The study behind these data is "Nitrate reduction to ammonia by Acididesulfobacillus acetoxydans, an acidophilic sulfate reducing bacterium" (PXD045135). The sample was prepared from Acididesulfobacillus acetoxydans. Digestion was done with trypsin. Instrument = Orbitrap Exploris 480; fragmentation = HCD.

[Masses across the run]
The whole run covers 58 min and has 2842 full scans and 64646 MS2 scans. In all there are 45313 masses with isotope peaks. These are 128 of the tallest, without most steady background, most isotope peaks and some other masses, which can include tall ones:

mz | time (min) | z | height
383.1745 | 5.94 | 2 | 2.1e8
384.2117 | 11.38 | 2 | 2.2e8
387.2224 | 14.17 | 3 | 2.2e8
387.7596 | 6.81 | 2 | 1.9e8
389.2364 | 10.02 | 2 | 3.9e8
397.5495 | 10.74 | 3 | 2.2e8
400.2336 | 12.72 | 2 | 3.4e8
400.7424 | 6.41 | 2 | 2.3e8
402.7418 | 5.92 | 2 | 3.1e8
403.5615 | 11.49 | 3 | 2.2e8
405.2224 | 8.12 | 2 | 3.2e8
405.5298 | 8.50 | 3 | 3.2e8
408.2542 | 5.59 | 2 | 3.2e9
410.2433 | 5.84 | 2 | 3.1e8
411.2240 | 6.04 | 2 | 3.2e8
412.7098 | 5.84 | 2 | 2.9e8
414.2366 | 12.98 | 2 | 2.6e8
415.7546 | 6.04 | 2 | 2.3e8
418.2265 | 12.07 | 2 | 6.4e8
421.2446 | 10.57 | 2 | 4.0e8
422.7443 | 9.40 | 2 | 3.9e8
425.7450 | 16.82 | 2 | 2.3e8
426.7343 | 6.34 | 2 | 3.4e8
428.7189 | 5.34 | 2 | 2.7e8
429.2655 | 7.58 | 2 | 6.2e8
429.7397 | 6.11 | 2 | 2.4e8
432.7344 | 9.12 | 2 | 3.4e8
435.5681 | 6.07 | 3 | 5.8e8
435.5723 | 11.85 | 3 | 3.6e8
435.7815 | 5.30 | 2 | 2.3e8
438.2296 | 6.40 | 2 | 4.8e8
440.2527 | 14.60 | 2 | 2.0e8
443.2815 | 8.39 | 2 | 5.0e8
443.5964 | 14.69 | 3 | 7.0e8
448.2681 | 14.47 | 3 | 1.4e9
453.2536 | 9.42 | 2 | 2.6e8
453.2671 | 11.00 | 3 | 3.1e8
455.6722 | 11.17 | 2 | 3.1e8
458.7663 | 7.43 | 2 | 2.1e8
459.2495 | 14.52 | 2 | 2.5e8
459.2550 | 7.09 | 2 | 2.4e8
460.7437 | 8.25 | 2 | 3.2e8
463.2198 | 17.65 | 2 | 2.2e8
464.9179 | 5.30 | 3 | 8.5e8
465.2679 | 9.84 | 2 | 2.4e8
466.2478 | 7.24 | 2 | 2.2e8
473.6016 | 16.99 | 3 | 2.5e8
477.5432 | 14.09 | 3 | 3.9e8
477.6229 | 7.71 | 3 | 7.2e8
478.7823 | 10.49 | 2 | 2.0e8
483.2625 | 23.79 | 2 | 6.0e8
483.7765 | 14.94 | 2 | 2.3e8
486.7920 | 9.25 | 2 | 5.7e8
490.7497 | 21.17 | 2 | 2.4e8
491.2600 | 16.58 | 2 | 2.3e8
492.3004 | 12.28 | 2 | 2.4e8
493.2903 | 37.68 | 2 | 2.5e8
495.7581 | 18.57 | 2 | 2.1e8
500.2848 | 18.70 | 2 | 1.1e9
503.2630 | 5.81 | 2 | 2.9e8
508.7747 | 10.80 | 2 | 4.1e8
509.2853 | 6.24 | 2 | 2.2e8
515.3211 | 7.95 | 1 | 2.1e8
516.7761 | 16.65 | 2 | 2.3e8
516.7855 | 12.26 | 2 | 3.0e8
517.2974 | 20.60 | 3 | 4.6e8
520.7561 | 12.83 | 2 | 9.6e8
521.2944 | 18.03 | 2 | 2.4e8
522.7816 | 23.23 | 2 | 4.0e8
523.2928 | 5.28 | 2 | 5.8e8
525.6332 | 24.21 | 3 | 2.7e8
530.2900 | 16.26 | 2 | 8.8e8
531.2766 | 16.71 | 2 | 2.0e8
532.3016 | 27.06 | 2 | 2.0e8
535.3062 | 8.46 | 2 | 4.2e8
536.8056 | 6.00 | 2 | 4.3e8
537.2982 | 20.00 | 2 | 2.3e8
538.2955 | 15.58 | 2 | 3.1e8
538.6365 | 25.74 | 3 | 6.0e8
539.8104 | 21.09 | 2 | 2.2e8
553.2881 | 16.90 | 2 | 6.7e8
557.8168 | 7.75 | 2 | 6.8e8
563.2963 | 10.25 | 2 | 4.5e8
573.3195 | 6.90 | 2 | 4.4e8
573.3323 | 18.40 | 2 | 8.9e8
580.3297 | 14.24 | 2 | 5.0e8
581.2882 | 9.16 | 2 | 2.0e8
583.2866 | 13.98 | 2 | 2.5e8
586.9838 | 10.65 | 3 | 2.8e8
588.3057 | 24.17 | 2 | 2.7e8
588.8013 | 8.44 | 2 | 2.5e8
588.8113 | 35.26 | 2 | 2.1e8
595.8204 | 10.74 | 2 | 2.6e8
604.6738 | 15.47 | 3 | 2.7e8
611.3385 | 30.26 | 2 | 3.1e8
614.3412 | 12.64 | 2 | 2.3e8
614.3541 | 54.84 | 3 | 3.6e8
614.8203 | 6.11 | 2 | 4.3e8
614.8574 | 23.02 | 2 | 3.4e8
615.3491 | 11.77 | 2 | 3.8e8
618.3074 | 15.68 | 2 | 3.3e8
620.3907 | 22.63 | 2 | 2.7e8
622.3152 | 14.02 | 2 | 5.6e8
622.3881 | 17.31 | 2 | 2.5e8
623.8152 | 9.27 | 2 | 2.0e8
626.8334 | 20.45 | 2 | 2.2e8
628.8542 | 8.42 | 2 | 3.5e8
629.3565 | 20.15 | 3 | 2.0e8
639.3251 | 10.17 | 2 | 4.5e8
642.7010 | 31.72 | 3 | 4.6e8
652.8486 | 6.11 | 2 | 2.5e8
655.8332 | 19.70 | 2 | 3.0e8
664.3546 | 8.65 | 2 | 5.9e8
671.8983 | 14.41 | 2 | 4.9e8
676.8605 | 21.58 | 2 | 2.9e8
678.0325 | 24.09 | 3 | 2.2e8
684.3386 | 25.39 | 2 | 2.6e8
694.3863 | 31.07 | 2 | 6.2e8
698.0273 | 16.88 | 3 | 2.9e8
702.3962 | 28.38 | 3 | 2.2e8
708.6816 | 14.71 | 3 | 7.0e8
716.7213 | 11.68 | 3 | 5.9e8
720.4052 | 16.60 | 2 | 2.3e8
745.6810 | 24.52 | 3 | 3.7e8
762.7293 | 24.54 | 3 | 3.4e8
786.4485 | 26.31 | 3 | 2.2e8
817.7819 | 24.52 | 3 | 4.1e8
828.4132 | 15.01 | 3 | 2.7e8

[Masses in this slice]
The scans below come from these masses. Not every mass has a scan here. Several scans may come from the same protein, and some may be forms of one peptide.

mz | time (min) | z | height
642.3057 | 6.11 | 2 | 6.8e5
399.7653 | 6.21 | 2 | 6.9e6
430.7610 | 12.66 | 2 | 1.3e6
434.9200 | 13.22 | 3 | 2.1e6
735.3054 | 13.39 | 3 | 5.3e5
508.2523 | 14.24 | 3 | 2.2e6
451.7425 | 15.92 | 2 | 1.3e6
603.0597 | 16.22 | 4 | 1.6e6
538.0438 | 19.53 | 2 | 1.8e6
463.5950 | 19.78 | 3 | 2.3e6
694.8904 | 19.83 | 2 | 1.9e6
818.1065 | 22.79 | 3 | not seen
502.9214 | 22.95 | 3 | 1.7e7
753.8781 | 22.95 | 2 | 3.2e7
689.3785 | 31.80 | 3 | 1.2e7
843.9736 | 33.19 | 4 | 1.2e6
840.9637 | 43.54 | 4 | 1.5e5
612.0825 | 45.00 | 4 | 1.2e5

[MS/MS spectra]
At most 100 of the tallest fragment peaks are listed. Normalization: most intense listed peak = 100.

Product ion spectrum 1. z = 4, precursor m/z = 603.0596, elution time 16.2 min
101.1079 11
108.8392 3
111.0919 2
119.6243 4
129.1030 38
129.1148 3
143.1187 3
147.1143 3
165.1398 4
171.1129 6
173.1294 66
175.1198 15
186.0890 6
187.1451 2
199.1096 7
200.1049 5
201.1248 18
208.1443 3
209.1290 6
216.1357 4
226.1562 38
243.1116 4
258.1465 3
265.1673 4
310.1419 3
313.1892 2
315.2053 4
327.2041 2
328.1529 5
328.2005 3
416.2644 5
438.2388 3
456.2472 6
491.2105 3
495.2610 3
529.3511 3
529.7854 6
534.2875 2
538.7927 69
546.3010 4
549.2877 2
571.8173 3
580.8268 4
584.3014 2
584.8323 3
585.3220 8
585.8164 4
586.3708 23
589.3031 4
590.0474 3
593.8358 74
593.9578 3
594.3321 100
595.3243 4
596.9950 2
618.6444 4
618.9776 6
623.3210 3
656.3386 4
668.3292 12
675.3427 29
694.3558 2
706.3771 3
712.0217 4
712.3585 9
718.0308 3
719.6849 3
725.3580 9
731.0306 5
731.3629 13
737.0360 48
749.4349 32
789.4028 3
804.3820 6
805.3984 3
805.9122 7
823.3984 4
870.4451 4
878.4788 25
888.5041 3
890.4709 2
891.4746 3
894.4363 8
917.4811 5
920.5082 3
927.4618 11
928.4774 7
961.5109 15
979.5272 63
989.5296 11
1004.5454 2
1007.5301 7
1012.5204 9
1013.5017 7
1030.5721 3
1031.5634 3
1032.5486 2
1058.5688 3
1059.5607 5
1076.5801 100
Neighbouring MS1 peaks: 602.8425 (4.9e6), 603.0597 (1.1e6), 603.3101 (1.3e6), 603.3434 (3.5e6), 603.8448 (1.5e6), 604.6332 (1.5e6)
Ion assignments: y1 at 175.1198 | y5 at 546.3010 | y6 at 675.3427 | y7 at 804.3820 | y9^2 at 495.2610 | y11^2 at 589.3031 | y13^2 at 668.3292 | y15^2 at 805.9122 | y16^2 at 870.4451 | y17^2 at 927.4618 | y17^3 at 618.6444 | y18^3 at 656.3386 | y19^2 at 1012.5204 | y20^3 at 718.0308 | y21^3 at 737.0360 | b2 at 201.1248 | b3 at 258.1465 | a2 at 173.1294 | int(GQG) at 243.1116 | immonium K at 101.1079 | immonium R at 129.1148 | y17^3 M+1 at 618.9776
Best match: SLGQGINEFKSATSGKEEAKGDR 0.99
Another precursor seems to contribute: KPTEYGIQLR [z=2] - b2 at 226.1562 | b3 at 327.2041 | y3 at 416.2644 | b4 at 456.2472 | y4 at 529.3511 | y5 at 586.3708 | y6 at 749.4349 | y7 at 878.4788 | b8 at 917.4811 | y8 at 979.5272 | y9 at 1076.5801

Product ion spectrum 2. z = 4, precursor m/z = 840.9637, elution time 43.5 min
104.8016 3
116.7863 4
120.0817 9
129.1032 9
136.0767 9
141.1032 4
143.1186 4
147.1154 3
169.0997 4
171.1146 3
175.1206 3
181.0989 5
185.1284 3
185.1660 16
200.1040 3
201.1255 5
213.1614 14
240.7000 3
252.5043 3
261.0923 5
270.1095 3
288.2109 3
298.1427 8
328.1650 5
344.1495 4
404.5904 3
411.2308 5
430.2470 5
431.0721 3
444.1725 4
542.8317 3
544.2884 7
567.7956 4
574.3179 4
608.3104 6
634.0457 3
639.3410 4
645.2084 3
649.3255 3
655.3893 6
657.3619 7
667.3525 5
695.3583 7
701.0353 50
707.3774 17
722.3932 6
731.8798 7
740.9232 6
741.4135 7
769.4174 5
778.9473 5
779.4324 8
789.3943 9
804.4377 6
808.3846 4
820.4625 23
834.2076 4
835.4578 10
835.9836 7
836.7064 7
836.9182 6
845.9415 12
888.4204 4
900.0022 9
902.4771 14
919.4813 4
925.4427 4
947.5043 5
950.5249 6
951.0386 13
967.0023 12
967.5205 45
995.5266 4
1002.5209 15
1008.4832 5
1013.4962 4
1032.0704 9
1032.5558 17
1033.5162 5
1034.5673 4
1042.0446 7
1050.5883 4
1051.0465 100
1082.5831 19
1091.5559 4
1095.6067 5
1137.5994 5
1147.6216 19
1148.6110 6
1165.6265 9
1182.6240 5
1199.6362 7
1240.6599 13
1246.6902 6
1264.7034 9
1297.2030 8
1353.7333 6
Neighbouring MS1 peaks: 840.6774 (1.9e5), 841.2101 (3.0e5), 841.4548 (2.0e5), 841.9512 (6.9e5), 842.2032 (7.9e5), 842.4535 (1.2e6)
Ion assignments: y1 at 175.1206 | y14^2 at 778.9473 | y16^2 at 900.0022 | y17^2 at 950.5249 | y18^2 at 1032.0704 | y19^2 at 1082.5831 | y21^2 at 1182.6240 | y24^3 at 902.4771 | b2 at 213.1614 | b7 at 769.4174 | y12-H2O^2 at 655.3893 | a2 at 185.1660 | a7 at 741.4135 | prec-NH3^4 at 836.7064 | immonium Y at 136.0767
Best match: IVEDAQILDTVTYTEITQLAHEGAKVIHPR 0.90
Another precursor seems to contribute: DLLEHVIFPTVPAELLDEHTKYFINPTGR [z=4] - y5 at 544.2884 | b5 at 608.3104 | b6 at 707.3774 | y7 at 804.4377 | b7 at 820.4625 | y9 at 1095.6067 | b10 at 1165.6265 | b11 at 1264.7034

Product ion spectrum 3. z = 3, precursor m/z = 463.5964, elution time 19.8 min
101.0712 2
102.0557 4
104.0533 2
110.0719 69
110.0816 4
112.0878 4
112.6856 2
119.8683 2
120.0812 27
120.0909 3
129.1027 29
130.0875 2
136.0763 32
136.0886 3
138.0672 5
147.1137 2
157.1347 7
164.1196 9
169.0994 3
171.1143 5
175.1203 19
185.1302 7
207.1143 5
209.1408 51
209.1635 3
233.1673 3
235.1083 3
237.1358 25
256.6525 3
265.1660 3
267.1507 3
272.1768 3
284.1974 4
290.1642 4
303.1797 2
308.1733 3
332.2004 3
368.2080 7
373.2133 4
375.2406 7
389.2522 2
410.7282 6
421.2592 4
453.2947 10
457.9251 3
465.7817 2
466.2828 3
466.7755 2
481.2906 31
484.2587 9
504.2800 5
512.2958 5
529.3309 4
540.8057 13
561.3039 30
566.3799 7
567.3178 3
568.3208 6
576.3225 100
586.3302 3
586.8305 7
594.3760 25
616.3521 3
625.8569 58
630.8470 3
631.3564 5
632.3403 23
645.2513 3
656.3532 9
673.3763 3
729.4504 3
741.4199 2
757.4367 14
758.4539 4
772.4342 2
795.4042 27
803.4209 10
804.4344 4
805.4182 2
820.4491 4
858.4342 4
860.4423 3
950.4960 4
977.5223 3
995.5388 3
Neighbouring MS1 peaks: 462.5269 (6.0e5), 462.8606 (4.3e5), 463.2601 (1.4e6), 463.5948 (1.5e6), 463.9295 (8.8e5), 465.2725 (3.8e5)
Ion assignments: y1 at 175.1203 | y3 at 375.2406 | y4 at 504.2800 | y5 at 561.3039 | y6 at 632.3403 | y7 at 795.4042 | b3 at 368.2080 | b4 at 481.2906 | b5 at 594.3760 | b6 at 757.4367 | b2-NH3 at 237.1358 | a4 at 453.2947 | a5 at 566.3799 | a6 at 729.4504 | prec-NH3^3 at 457.9251 | immonium E at 102.0557 | immonium R-NH3 at 112.0878 | immonium Y at 136.0763
Best match: RPNLIYAGESIR 0.99
Another precursor seems to contribute: HVALFFGSPTRR [z=3] - b3 at 308.1733 | b4 at 421.2592 | y5 at 616.3521 | y6 at 673.3763 | y7 at 820.4491

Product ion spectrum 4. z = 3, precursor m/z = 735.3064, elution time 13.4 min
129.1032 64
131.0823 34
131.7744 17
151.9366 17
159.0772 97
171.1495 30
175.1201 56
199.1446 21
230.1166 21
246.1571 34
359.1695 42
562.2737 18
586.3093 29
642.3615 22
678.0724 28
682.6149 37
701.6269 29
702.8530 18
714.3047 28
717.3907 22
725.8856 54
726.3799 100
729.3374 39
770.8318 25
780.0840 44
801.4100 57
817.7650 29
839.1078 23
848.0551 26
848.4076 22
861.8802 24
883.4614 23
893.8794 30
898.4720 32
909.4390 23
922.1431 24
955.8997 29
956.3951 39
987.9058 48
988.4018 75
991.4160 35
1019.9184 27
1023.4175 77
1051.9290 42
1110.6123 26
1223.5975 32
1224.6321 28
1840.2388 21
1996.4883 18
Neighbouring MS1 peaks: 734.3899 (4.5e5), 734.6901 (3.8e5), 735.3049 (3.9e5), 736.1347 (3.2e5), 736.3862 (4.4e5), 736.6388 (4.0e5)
Ion assignments: none made
Best match: unknown

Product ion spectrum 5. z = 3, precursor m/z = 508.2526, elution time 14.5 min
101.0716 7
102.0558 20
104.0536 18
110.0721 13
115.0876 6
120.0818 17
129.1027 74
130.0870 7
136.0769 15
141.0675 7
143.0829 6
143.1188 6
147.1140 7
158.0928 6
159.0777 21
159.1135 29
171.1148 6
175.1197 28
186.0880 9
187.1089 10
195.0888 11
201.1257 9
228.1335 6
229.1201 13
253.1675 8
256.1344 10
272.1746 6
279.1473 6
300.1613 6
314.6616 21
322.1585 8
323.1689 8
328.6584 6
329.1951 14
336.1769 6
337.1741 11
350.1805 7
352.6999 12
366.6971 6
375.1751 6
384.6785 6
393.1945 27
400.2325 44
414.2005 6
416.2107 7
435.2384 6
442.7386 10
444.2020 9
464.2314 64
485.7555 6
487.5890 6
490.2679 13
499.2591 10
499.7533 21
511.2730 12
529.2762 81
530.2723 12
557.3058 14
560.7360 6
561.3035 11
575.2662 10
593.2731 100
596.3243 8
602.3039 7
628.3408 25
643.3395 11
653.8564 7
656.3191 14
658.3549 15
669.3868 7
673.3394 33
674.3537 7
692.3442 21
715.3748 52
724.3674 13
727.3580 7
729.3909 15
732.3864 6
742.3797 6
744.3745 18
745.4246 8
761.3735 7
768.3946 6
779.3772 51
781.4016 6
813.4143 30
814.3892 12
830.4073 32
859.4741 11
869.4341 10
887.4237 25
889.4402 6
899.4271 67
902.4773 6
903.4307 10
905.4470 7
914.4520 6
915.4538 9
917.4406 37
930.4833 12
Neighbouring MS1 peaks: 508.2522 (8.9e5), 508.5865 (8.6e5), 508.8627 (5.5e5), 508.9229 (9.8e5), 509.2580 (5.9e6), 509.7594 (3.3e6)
Ion assignments: y1 at 175.1197 | y2 at 322.1585 | y3 at 393.1945 | y4 at 464.2314 | y5 at 593.2731 | y6 at 692.3442 | y7 at 779.3772 | b3 at 375.1751 | b5 at 602.3039 | b6 at 673.3394 | b6^2 at 337.1741 | b7 at 744.3745 | b8^2 at 416.2107 | b9 at 930.4833 | b10^2 at 530.2723 | y1-NH3 at 158.0928 | y3-CH4SO at 329.1951 | y4-CH4SO at 400.2325 | y5-CH4SO at 529.2762 | y5-H2O at 575.2662 | y7-CH4SO at 715.3748 | y7-H2O at 761.3735 | y9-H2O at 903.4307 | b6-NH3 at 656.3191 | b6-NH3^2 at 328.6584 | b7-NH3 at 727.3580 | b8-H2O at 813.4143 | b8-NH3 at 814.3892 | a9 at 902.4773 | int(DLNA) at 414.2005 | immonium E at 102.0558 | immonium M at 104.0536
Best match: MKDLNAASVEAAM[Oxidation]R 0.98

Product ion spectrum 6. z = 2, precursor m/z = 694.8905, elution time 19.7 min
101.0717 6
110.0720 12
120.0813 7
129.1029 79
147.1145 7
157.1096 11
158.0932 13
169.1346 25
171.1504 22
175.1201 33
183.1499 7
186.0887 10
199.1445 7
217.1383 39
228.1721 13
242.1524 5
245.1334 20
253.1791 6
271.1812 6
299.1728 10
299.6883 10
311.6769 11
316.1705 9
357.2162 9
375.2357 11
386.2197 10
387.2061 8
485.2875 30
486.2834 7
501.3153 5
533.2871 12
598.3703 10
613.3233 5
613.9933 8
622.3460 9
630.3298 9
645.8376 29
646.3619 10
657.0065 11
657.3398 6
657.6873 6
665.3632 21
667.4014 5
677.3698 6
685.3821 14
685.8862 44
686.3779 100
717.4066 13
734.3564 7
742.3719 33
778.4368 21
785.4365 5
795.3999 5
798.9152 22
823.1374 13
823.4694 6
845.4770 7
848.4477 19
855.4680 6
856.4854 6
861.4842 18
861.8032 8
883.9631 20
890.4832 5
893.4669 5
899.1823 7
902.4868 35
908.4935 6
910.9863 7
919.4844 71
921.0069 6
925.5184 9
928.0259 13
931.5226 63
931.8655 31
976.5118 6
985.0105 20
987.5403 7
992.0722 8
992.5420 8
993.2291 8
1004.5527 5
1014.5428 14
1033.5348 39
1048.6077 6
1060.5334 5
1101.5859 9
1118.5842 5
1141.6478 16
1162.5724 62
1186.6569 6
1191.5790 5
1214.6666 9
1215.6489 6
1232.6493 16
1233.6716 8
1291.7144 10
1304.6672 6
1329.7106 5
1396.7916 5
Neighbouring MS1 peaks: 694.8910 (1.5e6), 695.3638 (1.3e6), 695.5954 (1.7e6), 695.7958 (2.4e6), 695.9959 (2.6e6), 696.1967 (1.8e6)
Same neutral mass as scan 3, at another charge and at about the same time. Recurring here: scan 3's y1, y3 and y7.
Ion assignments: y1 at 175.1201 | y3 at 375.2357 | y7 at 795.3999 | y8 at 908.4935 | y11 at 1232.6493 | b9 at 1014.5428 | b10 at 1101.5859 | b11 at 1214.6666 | y1-H2O at 157.1096 | y1-NH3 at 158.0932 | y2-NH3 at 271.1812 | y8-H2O at 890.4832 | y9-NH3 at 1004.5527 | y10-NH3 at 1118.5842 | y11-NH3 at 1215.6489 | prec-H2O^2 at 685.8862 | prec-NH3^2 at 686.3779
Best match: RPNLIYAGESIR 0.99
Another precursor seems to contribute: VKEMGQALFGPGR [z=2] - b2 at 228.1721 | b3 at 357.2162 | y4 at 386.2197 | y5 at 533.2871 | y7 at 717.4066 | y9 at 902.4868 | y10 at 1033.5348 | y11 at 1162.5724

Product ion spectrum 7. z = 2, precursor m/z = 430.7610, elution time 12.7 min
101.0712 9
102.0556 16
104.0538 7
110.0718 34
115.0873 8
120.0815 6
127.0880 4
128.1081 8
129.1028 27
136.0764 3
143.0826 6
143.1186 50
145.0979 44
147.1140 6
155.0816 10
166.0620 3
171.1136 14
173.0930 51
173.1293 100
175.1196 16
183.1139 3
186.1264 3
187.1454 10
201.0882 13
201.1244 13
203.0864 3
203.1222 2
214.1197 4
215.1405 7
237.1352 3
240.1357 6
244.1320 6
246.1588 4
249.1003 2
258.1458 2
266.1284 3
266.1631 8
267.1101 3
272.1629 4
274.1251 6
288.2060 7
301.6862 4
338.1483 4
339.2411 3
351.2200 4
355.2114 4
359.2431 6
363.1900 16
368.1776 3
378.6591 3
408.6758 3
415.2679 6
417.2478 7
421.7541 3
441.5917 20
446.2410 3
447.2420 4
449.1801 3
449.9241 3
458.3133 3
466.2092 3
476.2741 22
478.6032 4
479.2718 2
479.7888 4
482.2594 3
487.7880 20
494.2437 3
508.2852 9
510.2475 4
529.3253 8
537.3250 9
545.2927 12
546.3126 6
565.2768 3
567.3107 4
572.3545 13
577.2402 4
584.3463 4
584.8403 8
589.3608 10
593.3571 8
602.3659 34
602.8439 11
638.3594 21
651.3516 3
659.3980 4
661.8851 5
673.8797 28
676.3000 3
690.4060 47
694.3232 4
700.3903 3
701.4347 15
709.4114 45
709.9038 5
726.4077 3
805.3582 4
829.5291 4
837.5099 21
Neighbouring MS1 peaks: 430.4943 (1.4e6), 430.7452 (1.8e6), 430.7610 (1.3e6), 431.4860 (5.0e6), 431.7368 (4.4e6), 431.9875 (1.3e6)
Ion assignments: y1 at 147.1140 | y3 at 363.1900 | y4 at 476.2741 | y5 at 589.3608 | y6 at 690.4060 | b2 at 171.1136 | b3 at 272.1629 | y1-H2O at 129.1028 | y2-H2O at 258.1458 | a2 at 143.1186 | prec-H2O^2 at 421.7541 | immonium E at 102.0556
Best match: AVTIISEK 0.98
Another precursor seems to contribute: SITAAAMVHKHNVIAR [z=4] - y1 at 175.1196 | b2 at 201.1244 | y2 at 246.1588 | y3 at 359.2431 | y4 at 458.3133 | y5 at 572.3545 | y6 at 709.4114 | y7 at 837.5099

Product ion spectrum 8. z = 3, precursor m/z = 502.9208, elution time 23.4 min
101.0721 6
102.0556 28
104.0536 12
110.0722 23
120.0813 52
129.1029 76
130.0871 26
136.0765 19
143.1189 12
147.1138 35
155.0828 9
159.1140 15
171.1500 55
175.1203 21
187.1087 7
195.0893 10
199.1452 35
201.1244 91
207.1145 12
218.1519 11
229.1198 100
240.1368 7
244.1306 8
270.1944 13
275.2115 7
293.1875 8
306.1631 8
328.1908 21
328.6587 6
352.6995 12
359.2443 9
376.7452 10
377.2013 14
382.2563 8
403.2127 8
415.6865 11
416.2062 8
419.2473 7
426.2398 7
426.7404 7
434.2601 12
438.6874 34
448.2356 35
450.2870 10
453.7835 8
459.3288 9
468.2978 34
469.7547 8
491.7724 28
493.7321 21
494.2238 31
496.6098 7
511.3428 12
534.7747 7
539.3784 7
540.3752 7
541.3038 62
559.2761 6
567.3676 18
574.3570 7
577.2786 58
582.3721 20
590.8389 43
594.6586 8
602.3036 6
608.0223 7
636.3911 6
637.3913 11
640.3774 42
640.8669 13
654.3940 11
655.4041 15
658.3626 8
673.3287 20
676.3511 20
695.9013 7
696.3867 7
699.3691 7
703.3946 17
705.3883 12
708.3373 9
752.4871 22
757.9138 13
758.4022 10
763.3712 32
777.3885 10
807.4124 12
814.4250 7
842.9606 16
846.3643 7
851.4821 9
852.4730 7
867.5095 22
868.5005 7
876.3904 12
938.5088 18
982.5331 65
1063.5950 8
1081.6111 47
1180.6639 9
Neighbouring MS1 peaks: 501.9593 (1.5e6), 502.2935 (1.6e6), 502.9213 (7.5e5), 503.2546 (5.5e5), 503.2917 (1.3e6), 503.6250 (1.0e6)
Against scan 5, this peptide measures about 16.00 Da lighter. Recurring here: that scan's b5, b6, b8^2 and y1. Shifted by that mass: scan 5's y2 to 306.1631, y3 to 377.2013, y4 to 448.2356, y5 to 577.2786, y6 to 676.3511.
Ion assignments: y1 at 175.1203 | y2 at 306.1631 | y3 at 377.2013 | y4 at 448.2356 | y5 at 577.2786 | y6 at 676.3511 | y7 at 763.3712 | b5 at 602.3036 | b6 at 673.3287 | b8^2 at 416.2062 | y5-H2O at 559.2761 | b6-NH3^2 at 328.6587 | immonium E at 102.0556 | immonium M at 104.0536
Best match: MKDLNAASVEAAMR 0.90
Another precursor seems to contribute: VEVVVDDGIAHVKK [z=3] - y1 at 147.1138 | b2 at 229.1198 | y2 at 275.2115 | b3 at 328.1908 | y5 at 582.3721 | y7 at 752.4871 | y8 at 867.5095 | y9 at 982.5331 | y10 at 1081.6111

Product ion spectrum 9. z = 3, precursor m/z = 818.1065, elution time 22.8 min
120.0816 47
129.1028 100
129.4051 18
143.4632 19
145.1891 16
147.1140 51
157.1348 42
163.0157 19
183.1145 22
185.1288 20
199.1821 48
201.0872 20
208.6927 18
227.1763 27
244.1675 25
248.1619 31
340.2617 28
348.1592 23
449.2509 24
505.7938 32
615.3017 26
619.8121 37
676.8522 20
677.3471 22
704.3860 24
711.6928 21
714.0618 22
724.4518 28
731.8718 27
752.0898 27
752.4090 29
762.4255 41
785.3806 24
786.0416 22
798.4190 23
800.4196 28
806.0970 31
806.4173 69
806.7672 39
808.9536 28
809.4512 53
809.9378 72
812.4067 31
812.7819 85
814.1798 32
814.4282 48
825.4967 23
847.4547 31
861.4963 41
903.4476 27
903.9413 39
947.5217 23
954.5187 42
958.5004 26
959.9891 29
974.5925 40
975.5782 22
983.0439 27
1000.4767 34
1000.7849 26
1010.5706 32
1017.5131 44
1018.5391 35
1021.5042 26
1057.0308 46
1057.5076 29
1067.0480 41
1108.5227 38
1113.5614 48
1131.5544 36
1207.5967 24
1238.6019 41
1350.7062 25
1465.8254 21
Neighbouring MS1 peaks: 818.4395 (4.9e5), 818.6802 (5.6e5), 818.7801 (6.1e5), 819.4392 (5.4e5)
Ion assignments: y1 at 147.1140 | y2 at 244.1675 | y9^2 at 449.2509 | y12 at 1238.6019 | y12^2 at 619.8121 | y20^2 at 1021.5042 | y21^2 at 1057.0308 | y22^2 at 1113.5614 | b2 at 227.1763 | b3 at 340.2617 | b10 at 1010.5706 | b10^2 at 505.7938 | y1-H2O at 129.1028 | b16-NH3^2 at 798.4190 | a2 at 199.1821 | prec-NH3^3 at 812.4067 | immonium F at 120.0816
Best match: LLLAGGIKEN[Deamidated]GFPEDGPAEKGNPK 0.70

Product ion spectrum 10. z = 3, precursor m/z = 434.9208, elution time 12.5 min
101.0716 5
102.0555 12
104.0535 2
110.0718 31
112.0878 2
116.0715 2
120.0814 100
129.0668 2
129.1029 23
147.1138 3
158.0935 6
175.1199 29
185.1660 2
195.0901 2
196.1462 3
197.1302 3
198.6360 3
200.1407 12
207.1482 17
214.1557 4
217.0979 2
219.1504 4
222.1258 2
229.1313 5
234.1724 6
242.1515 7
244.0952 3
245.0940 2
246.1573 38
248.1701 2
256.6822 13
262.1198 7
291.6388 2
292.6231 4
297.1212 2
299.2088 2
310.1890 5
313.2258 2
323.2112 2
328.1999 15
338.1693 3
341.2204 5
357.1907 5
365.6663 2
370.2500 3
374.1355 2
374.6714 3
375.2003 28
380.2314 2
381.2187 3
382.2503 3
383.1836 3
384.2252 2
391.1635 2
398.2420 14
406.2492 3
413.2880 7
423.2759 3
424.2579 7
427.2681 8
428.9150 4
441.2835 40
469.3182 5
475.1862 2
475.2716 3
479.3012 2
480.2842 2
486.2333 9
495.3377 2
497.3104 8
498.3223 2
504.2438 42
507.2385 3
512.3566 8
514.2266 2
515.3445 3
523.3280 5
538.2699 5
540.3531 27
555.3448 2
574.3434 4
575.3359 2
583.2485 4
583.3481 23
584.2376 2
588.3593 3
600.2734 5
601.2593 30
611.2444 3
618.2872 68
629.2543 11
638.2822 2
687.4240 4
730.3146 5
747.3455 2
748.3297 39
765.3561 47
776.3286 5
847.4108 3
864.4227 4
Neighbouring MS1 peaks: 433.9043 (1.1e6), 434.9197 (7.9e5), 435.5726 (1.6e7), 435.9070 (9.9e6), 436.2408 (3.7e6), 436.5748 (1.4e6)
Ion assignments: y1 at 175.1199 | y4 at 515.3445 | y10^2 at 583.3481 | b2 at 195.0901 | b5 at 538.2699 | b6^2 at 338.1693 | y1-NH3 at 158.0935 | y4-NH3 at 498.3223 | y10-H2O^2 at 574.3434 | prec-H2O^3 at 428.9150 | immonium E at 102.0555 | immonium H at 110.0718 | immonium R-NH3 at 112.0878
Best match: HGETLHLIARR 0.90
Another precursor seems to contribute: AKQIVFNEEAR [z=3] - b2 at 200.1407 | y2 at 246.1573 | b3 at 328.1999 | y3 at 375.2003 | b4 at 441.2835 | y4 at 504.2438 | b5 at 540.3531 | y5 at 618.2872 | b6 at 687.4240 | y6 at 765.3561

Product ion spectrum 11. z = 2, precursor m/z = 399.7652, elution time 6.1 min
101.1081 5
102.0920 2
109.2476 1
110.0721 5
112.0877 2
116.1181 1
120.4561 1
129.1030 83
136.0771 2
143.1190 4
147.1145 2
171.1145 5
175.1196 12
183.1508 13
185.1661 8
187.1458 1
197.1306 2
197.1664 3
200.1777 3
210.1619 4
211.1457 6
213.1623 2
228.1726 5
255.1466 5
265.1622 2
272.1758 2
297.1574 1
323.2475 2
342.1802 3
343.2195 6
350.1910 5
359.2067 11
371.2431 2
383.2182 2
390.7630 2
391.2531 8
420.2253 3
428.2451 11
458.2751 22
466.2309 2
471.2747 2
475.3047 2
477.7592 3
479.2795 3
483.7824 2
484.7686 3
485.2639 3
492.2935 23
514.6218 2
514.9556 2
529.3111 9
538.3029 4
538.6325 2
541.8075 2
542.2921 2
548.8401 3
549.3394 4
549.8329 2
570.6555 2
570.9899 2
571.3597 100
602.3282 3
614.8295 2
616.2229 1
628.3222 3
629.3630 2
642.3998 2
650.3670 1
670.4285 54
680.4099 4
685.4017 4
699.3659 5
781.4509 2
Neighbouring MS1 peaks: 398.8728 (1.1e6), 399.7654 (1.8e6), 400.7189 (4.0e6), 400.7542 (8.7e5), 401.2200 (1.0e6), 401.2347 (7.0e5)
Ion assignments: y1 at 175.1196 | y2 at 272.1758 | y3 at 359.2067 | y4 at 458.2751 | y5 at 571.3597 | y6 at 670.4285 | b2 at 228.1726 | y2-NH3 at 255.1466 | y3-NH3 at 342.1802 | b2-H2O at 210.1619 | b2-NH3 at 211.1457 | b3-H2O at 323.2475 | a1 at 101.1081 | a2 at 200.1777 | prec-H2O^2 at 390.7630 | prec-NH3^2 at 391.2531 | int(VL-CO) at 185.1661 | int(VL) at 213.1623 | immonium R-NH3 at 112.0877
Best match: KVLVSPR 0.99

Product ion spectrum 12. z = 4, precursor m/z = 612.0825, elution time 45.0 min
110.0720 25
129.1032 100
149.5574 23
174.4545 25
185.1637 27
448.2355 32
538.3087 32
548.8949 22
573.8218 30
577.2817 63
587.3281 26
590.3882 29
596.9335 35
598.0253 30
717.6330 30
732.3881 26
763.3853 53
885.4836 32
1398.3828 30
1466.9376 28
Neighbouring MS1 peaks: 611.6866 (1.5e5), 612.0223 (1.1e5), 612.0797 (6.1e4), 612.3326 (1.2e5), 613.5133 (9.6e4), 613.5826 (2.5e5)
Relative to scan 8, the neutral mass is about 938.56 Da heavier. Recurring here: scan 8's y4, y5 and y7. Shifted by that mass, divided by the ion's charge: that scan's b8^2 to 885.4836 (b16^2 here).
Ion assignments: y4 at 448.2355 | y5 at 577.2817 | y7 at 763.3853 | b16^2 at 885.4836
Best match: VREIAELKMKDLNAASVEAAMR 0.60

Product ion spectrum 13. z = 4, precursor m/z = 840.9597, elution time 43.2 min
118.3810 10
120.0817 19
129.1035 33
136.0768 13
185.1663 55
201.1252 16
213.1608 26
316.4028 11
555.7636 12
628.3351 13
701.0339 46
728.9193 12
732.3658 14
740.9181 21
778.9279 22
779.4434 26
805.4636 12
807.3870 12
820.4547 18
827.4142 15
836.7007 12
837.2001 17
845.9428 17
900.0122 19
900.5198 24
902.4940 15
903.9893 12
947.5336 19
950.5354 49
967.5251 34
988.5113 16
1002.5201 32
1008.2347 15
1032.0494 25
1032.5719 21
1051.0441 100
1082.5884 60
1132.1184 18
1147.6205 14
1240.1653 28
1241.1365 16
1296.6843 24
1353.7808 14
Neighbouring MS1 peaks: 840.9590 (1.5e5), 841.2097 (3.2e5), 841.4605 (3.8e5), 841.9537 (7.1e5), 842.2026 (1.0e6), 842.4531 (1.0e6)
The same precursor as scan 2 and at about the same time. The peaks in common include that scan's b2, y16^2, y17^2, y18^2, y19^2 and y24^3.
Ion assignments: y14^2 at 778.9279 | y16^2 at 900.0122 | y17^2 at 950.5354 | y18^2 at 1032.0494 | y19^2 at 1082.5884 | y20^2 at 1132.1184 | y22^2 at 1240.1653 | y23^2 at 1296.6843 | y24^3 at 902.4940 | b2 at 213.1608 | a2 at 185.1663 | prec-NH3^4 at 836.7007 | immonium Y at 136.0768 | y16^2 M+1 at 900.5198
Best match: IVEDAQILDTVTYTEITQLAHEGAKVIHPR 0.90

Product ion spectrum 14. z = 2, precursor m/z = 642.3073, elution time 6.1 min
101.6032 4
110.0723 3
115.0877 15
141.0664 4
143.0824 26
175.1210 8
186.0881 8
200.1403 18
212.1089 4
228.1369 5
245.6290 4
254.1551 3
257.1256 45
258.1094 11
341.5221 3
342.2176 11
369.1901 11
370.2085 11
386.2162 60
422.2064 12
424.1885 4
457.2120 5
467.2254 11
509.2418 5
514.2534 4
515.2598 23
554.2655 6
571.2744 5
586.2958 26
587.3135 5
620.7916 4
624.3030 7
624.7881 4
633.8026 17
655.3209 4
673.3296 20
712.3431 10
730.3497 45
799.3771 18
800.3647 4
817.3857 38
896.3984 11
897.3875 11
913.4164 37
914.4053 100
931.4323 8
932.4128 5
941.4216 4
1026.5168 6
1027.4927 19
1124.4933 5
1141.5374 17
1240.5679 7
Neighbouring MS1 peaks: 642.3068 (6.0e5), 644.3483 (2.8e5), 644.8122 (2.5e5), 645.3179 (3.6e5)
Ion assignments: y1 at 175.1210 | y3 at 386.2162 | y4 at 515.2598 | y5 at 586.2958 | y6 at 673.3296 | y7 at 730.3497 | y8 at 817.3857 | y9 at 914.4053 | y10 at 1027.4927 | y10^2 at 514.2534 | y11 at 1141.5374 | y11^2 at 571.2744 | b2 at 143.0824 | b3 at 257.1256 | b4 at 370.2085 | b5 at 467.2254 | b6 at 554.2655 | y3-NH3 at 369.1901 | y6-H2O at 655.3209 | y7-H2O at 712.3431 | y8-H2O at 799.3771 | y8-NH3 at 800.3647 | y9-H2O at 896.3984 | y9-NH3 at 897.3875 | y11-NH3 at 1124.4933 | a2 at 115.0877 | a4 at 342.2176 | prec-NH3^2 at 633.8026 | int(AN) at 186.0881 | int(NI-CO) at 200.1403 | int(NI) at 228.1369
Best match: AANIN[Ammonia-loss]SGSAEPNR 0.75

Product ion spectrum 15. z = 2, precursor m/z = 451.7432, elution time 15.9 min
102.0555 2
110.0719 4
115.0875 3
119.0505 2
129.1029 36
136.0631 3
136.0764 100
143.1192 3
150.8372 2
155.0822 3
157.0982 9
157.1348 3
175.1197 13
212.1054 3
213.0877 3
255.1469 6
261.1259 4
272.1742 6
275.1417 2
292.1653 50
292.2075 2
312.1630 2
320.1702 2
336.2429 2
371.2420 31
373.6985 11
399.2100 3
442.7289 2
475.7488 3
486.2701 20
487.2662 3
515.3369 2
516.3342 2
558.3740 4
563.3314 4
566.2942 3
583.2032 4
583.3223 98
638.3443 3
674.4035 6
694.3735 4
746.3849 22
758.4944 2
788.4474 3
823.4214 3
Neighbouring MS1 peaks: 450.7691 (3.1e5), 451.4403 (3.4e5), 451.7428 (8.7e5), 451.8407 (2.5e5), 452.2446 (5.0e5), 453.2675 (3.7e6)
Ion assignments: y1 at 175.1197 | y2 at 272.1742 | y3 at 371.2420 | y4 at 486.2701 | y5 at 583.3223 | y5^2 at 292.1653 | y6 at 746.3849 | y6^2 at 373.6985 | b2 at 157.0982 | y2-NH3 at 255.1469 | y5-NH3 at 566.2942 | b4-H2O at 399.2100 | a2 at 129.1029 | int(PD) at 213.0877 | int(YP) at 261.1259 | immonium Y at 136.0764
Best match: GVYPDVPR 0.99

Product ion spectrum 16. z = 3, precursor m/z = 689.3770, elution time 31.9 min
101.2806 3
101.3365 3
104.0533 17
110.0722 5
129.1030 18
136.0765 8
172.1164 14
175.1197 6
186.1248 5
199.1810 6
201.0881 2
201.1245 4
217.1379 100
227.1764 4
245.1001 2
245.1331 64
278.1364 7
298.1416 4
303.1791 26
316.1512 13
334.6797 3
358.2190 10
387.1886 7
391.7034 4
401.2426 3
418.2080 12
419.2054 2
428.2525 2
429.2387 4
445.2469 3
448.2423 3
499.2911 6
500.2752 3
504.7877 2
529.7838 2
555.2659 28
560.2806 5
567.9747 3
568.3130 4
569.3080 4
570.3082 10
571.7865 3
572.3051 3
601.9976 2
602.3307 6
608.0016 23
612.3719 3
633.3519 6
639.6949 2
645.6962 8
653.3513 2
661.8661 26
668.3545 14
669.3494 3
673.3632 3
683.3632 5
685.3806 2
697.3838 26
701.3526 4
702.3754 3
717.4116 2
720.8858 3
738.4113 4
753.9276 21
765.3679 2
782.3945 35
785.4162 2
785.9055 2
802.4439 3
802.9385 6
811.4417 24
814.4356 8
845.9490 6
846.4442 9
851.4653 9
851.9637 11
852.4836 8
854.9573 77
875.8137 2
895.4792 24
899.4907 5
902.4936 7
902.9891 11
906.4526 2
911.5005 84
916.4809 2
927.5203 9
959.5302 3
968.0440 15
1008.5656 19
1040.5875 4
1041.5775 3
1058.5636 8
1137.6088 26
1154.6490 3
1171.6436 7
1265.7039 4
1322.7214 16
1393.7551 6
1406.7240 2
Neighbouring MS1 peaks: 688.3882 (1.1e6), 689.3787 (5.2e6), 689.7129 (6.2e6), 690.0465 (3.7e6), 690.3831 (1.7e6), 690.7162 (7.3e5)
Ion assignments: none made
Best match: unknown

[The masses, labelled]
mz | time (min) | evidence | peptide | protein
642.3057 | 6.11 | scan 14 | AANIN[Ammonia-loss]SGSAEPNR (uncertain) | rplK, if the peptide is right
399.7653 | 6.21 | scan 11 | KVLVSPR | Cupin domain protein (A0A8S0WZ21)
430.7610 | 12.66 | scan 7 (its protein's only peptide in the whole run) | AVTIISEK | UPF0750 membrane protein YpjC (A0A8S0WPB3) (rests on one peptide)
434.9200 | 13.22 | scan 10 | HGETLHLIARR | LysM domain protein (A0A8S0W7E3)
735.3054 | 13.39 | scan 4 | unlabelled | -
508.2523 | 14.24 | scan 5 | MKDLNAASVEAAM[Oxidation]R | rplK
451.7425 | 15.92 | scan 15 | GVYPDVPR | Aspartokinase (A0A8S0X0D5)
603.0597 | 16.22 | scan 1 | SLGQGINEFKSATSGKEEAKGDR | tatA
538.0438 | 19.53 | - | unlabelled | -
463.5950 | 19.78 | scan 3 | RPNLIYAGESIR | LysM domain protein (A0A8S0W7E3)
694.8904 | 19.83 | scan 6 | RPNLIYAGESIR | LysM domain protein (A0A8S0W7E3)
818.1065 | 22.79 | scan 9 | LLLAGGIKEN[Deamidated]GFPEDGPAEKGNPK (uncertain) | Prokaryotic signal transducing protein (A0A8S0Y397), if the peptide is right
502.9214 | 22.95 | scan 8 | MKDLNAASVEAAMR | rplK
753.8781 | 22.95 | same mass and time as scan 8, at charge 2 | MKDLNAASVEAAMR | rplK
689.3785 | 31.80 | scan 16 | unlabelled | -
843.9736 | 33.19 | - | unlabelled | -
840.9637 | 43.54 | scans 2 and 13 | IVEDAQILDTVTYTEITQLAHEGAKVIHPR | Aspartokinase (A0A8S0X0D5)
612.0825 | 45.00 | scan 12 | VREIAELKMKDLNAASVEAAMR (uncertain) | rplK, if the peptide is right

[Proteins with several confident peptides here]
- Scans 2, 13 and 15: 2 peptides of Aspartokinase (DEACI_0976, A0A8S0X0D5). These scans cover residues 61-68 and 190-219 of its 408 residues.
- Scans 3, 6 and 10: 2 peptides of LysM domain protein (DEACI_1312, A0A8S0W7E3). These scans cover residues 6-16 and 34-45 of its 47 residues.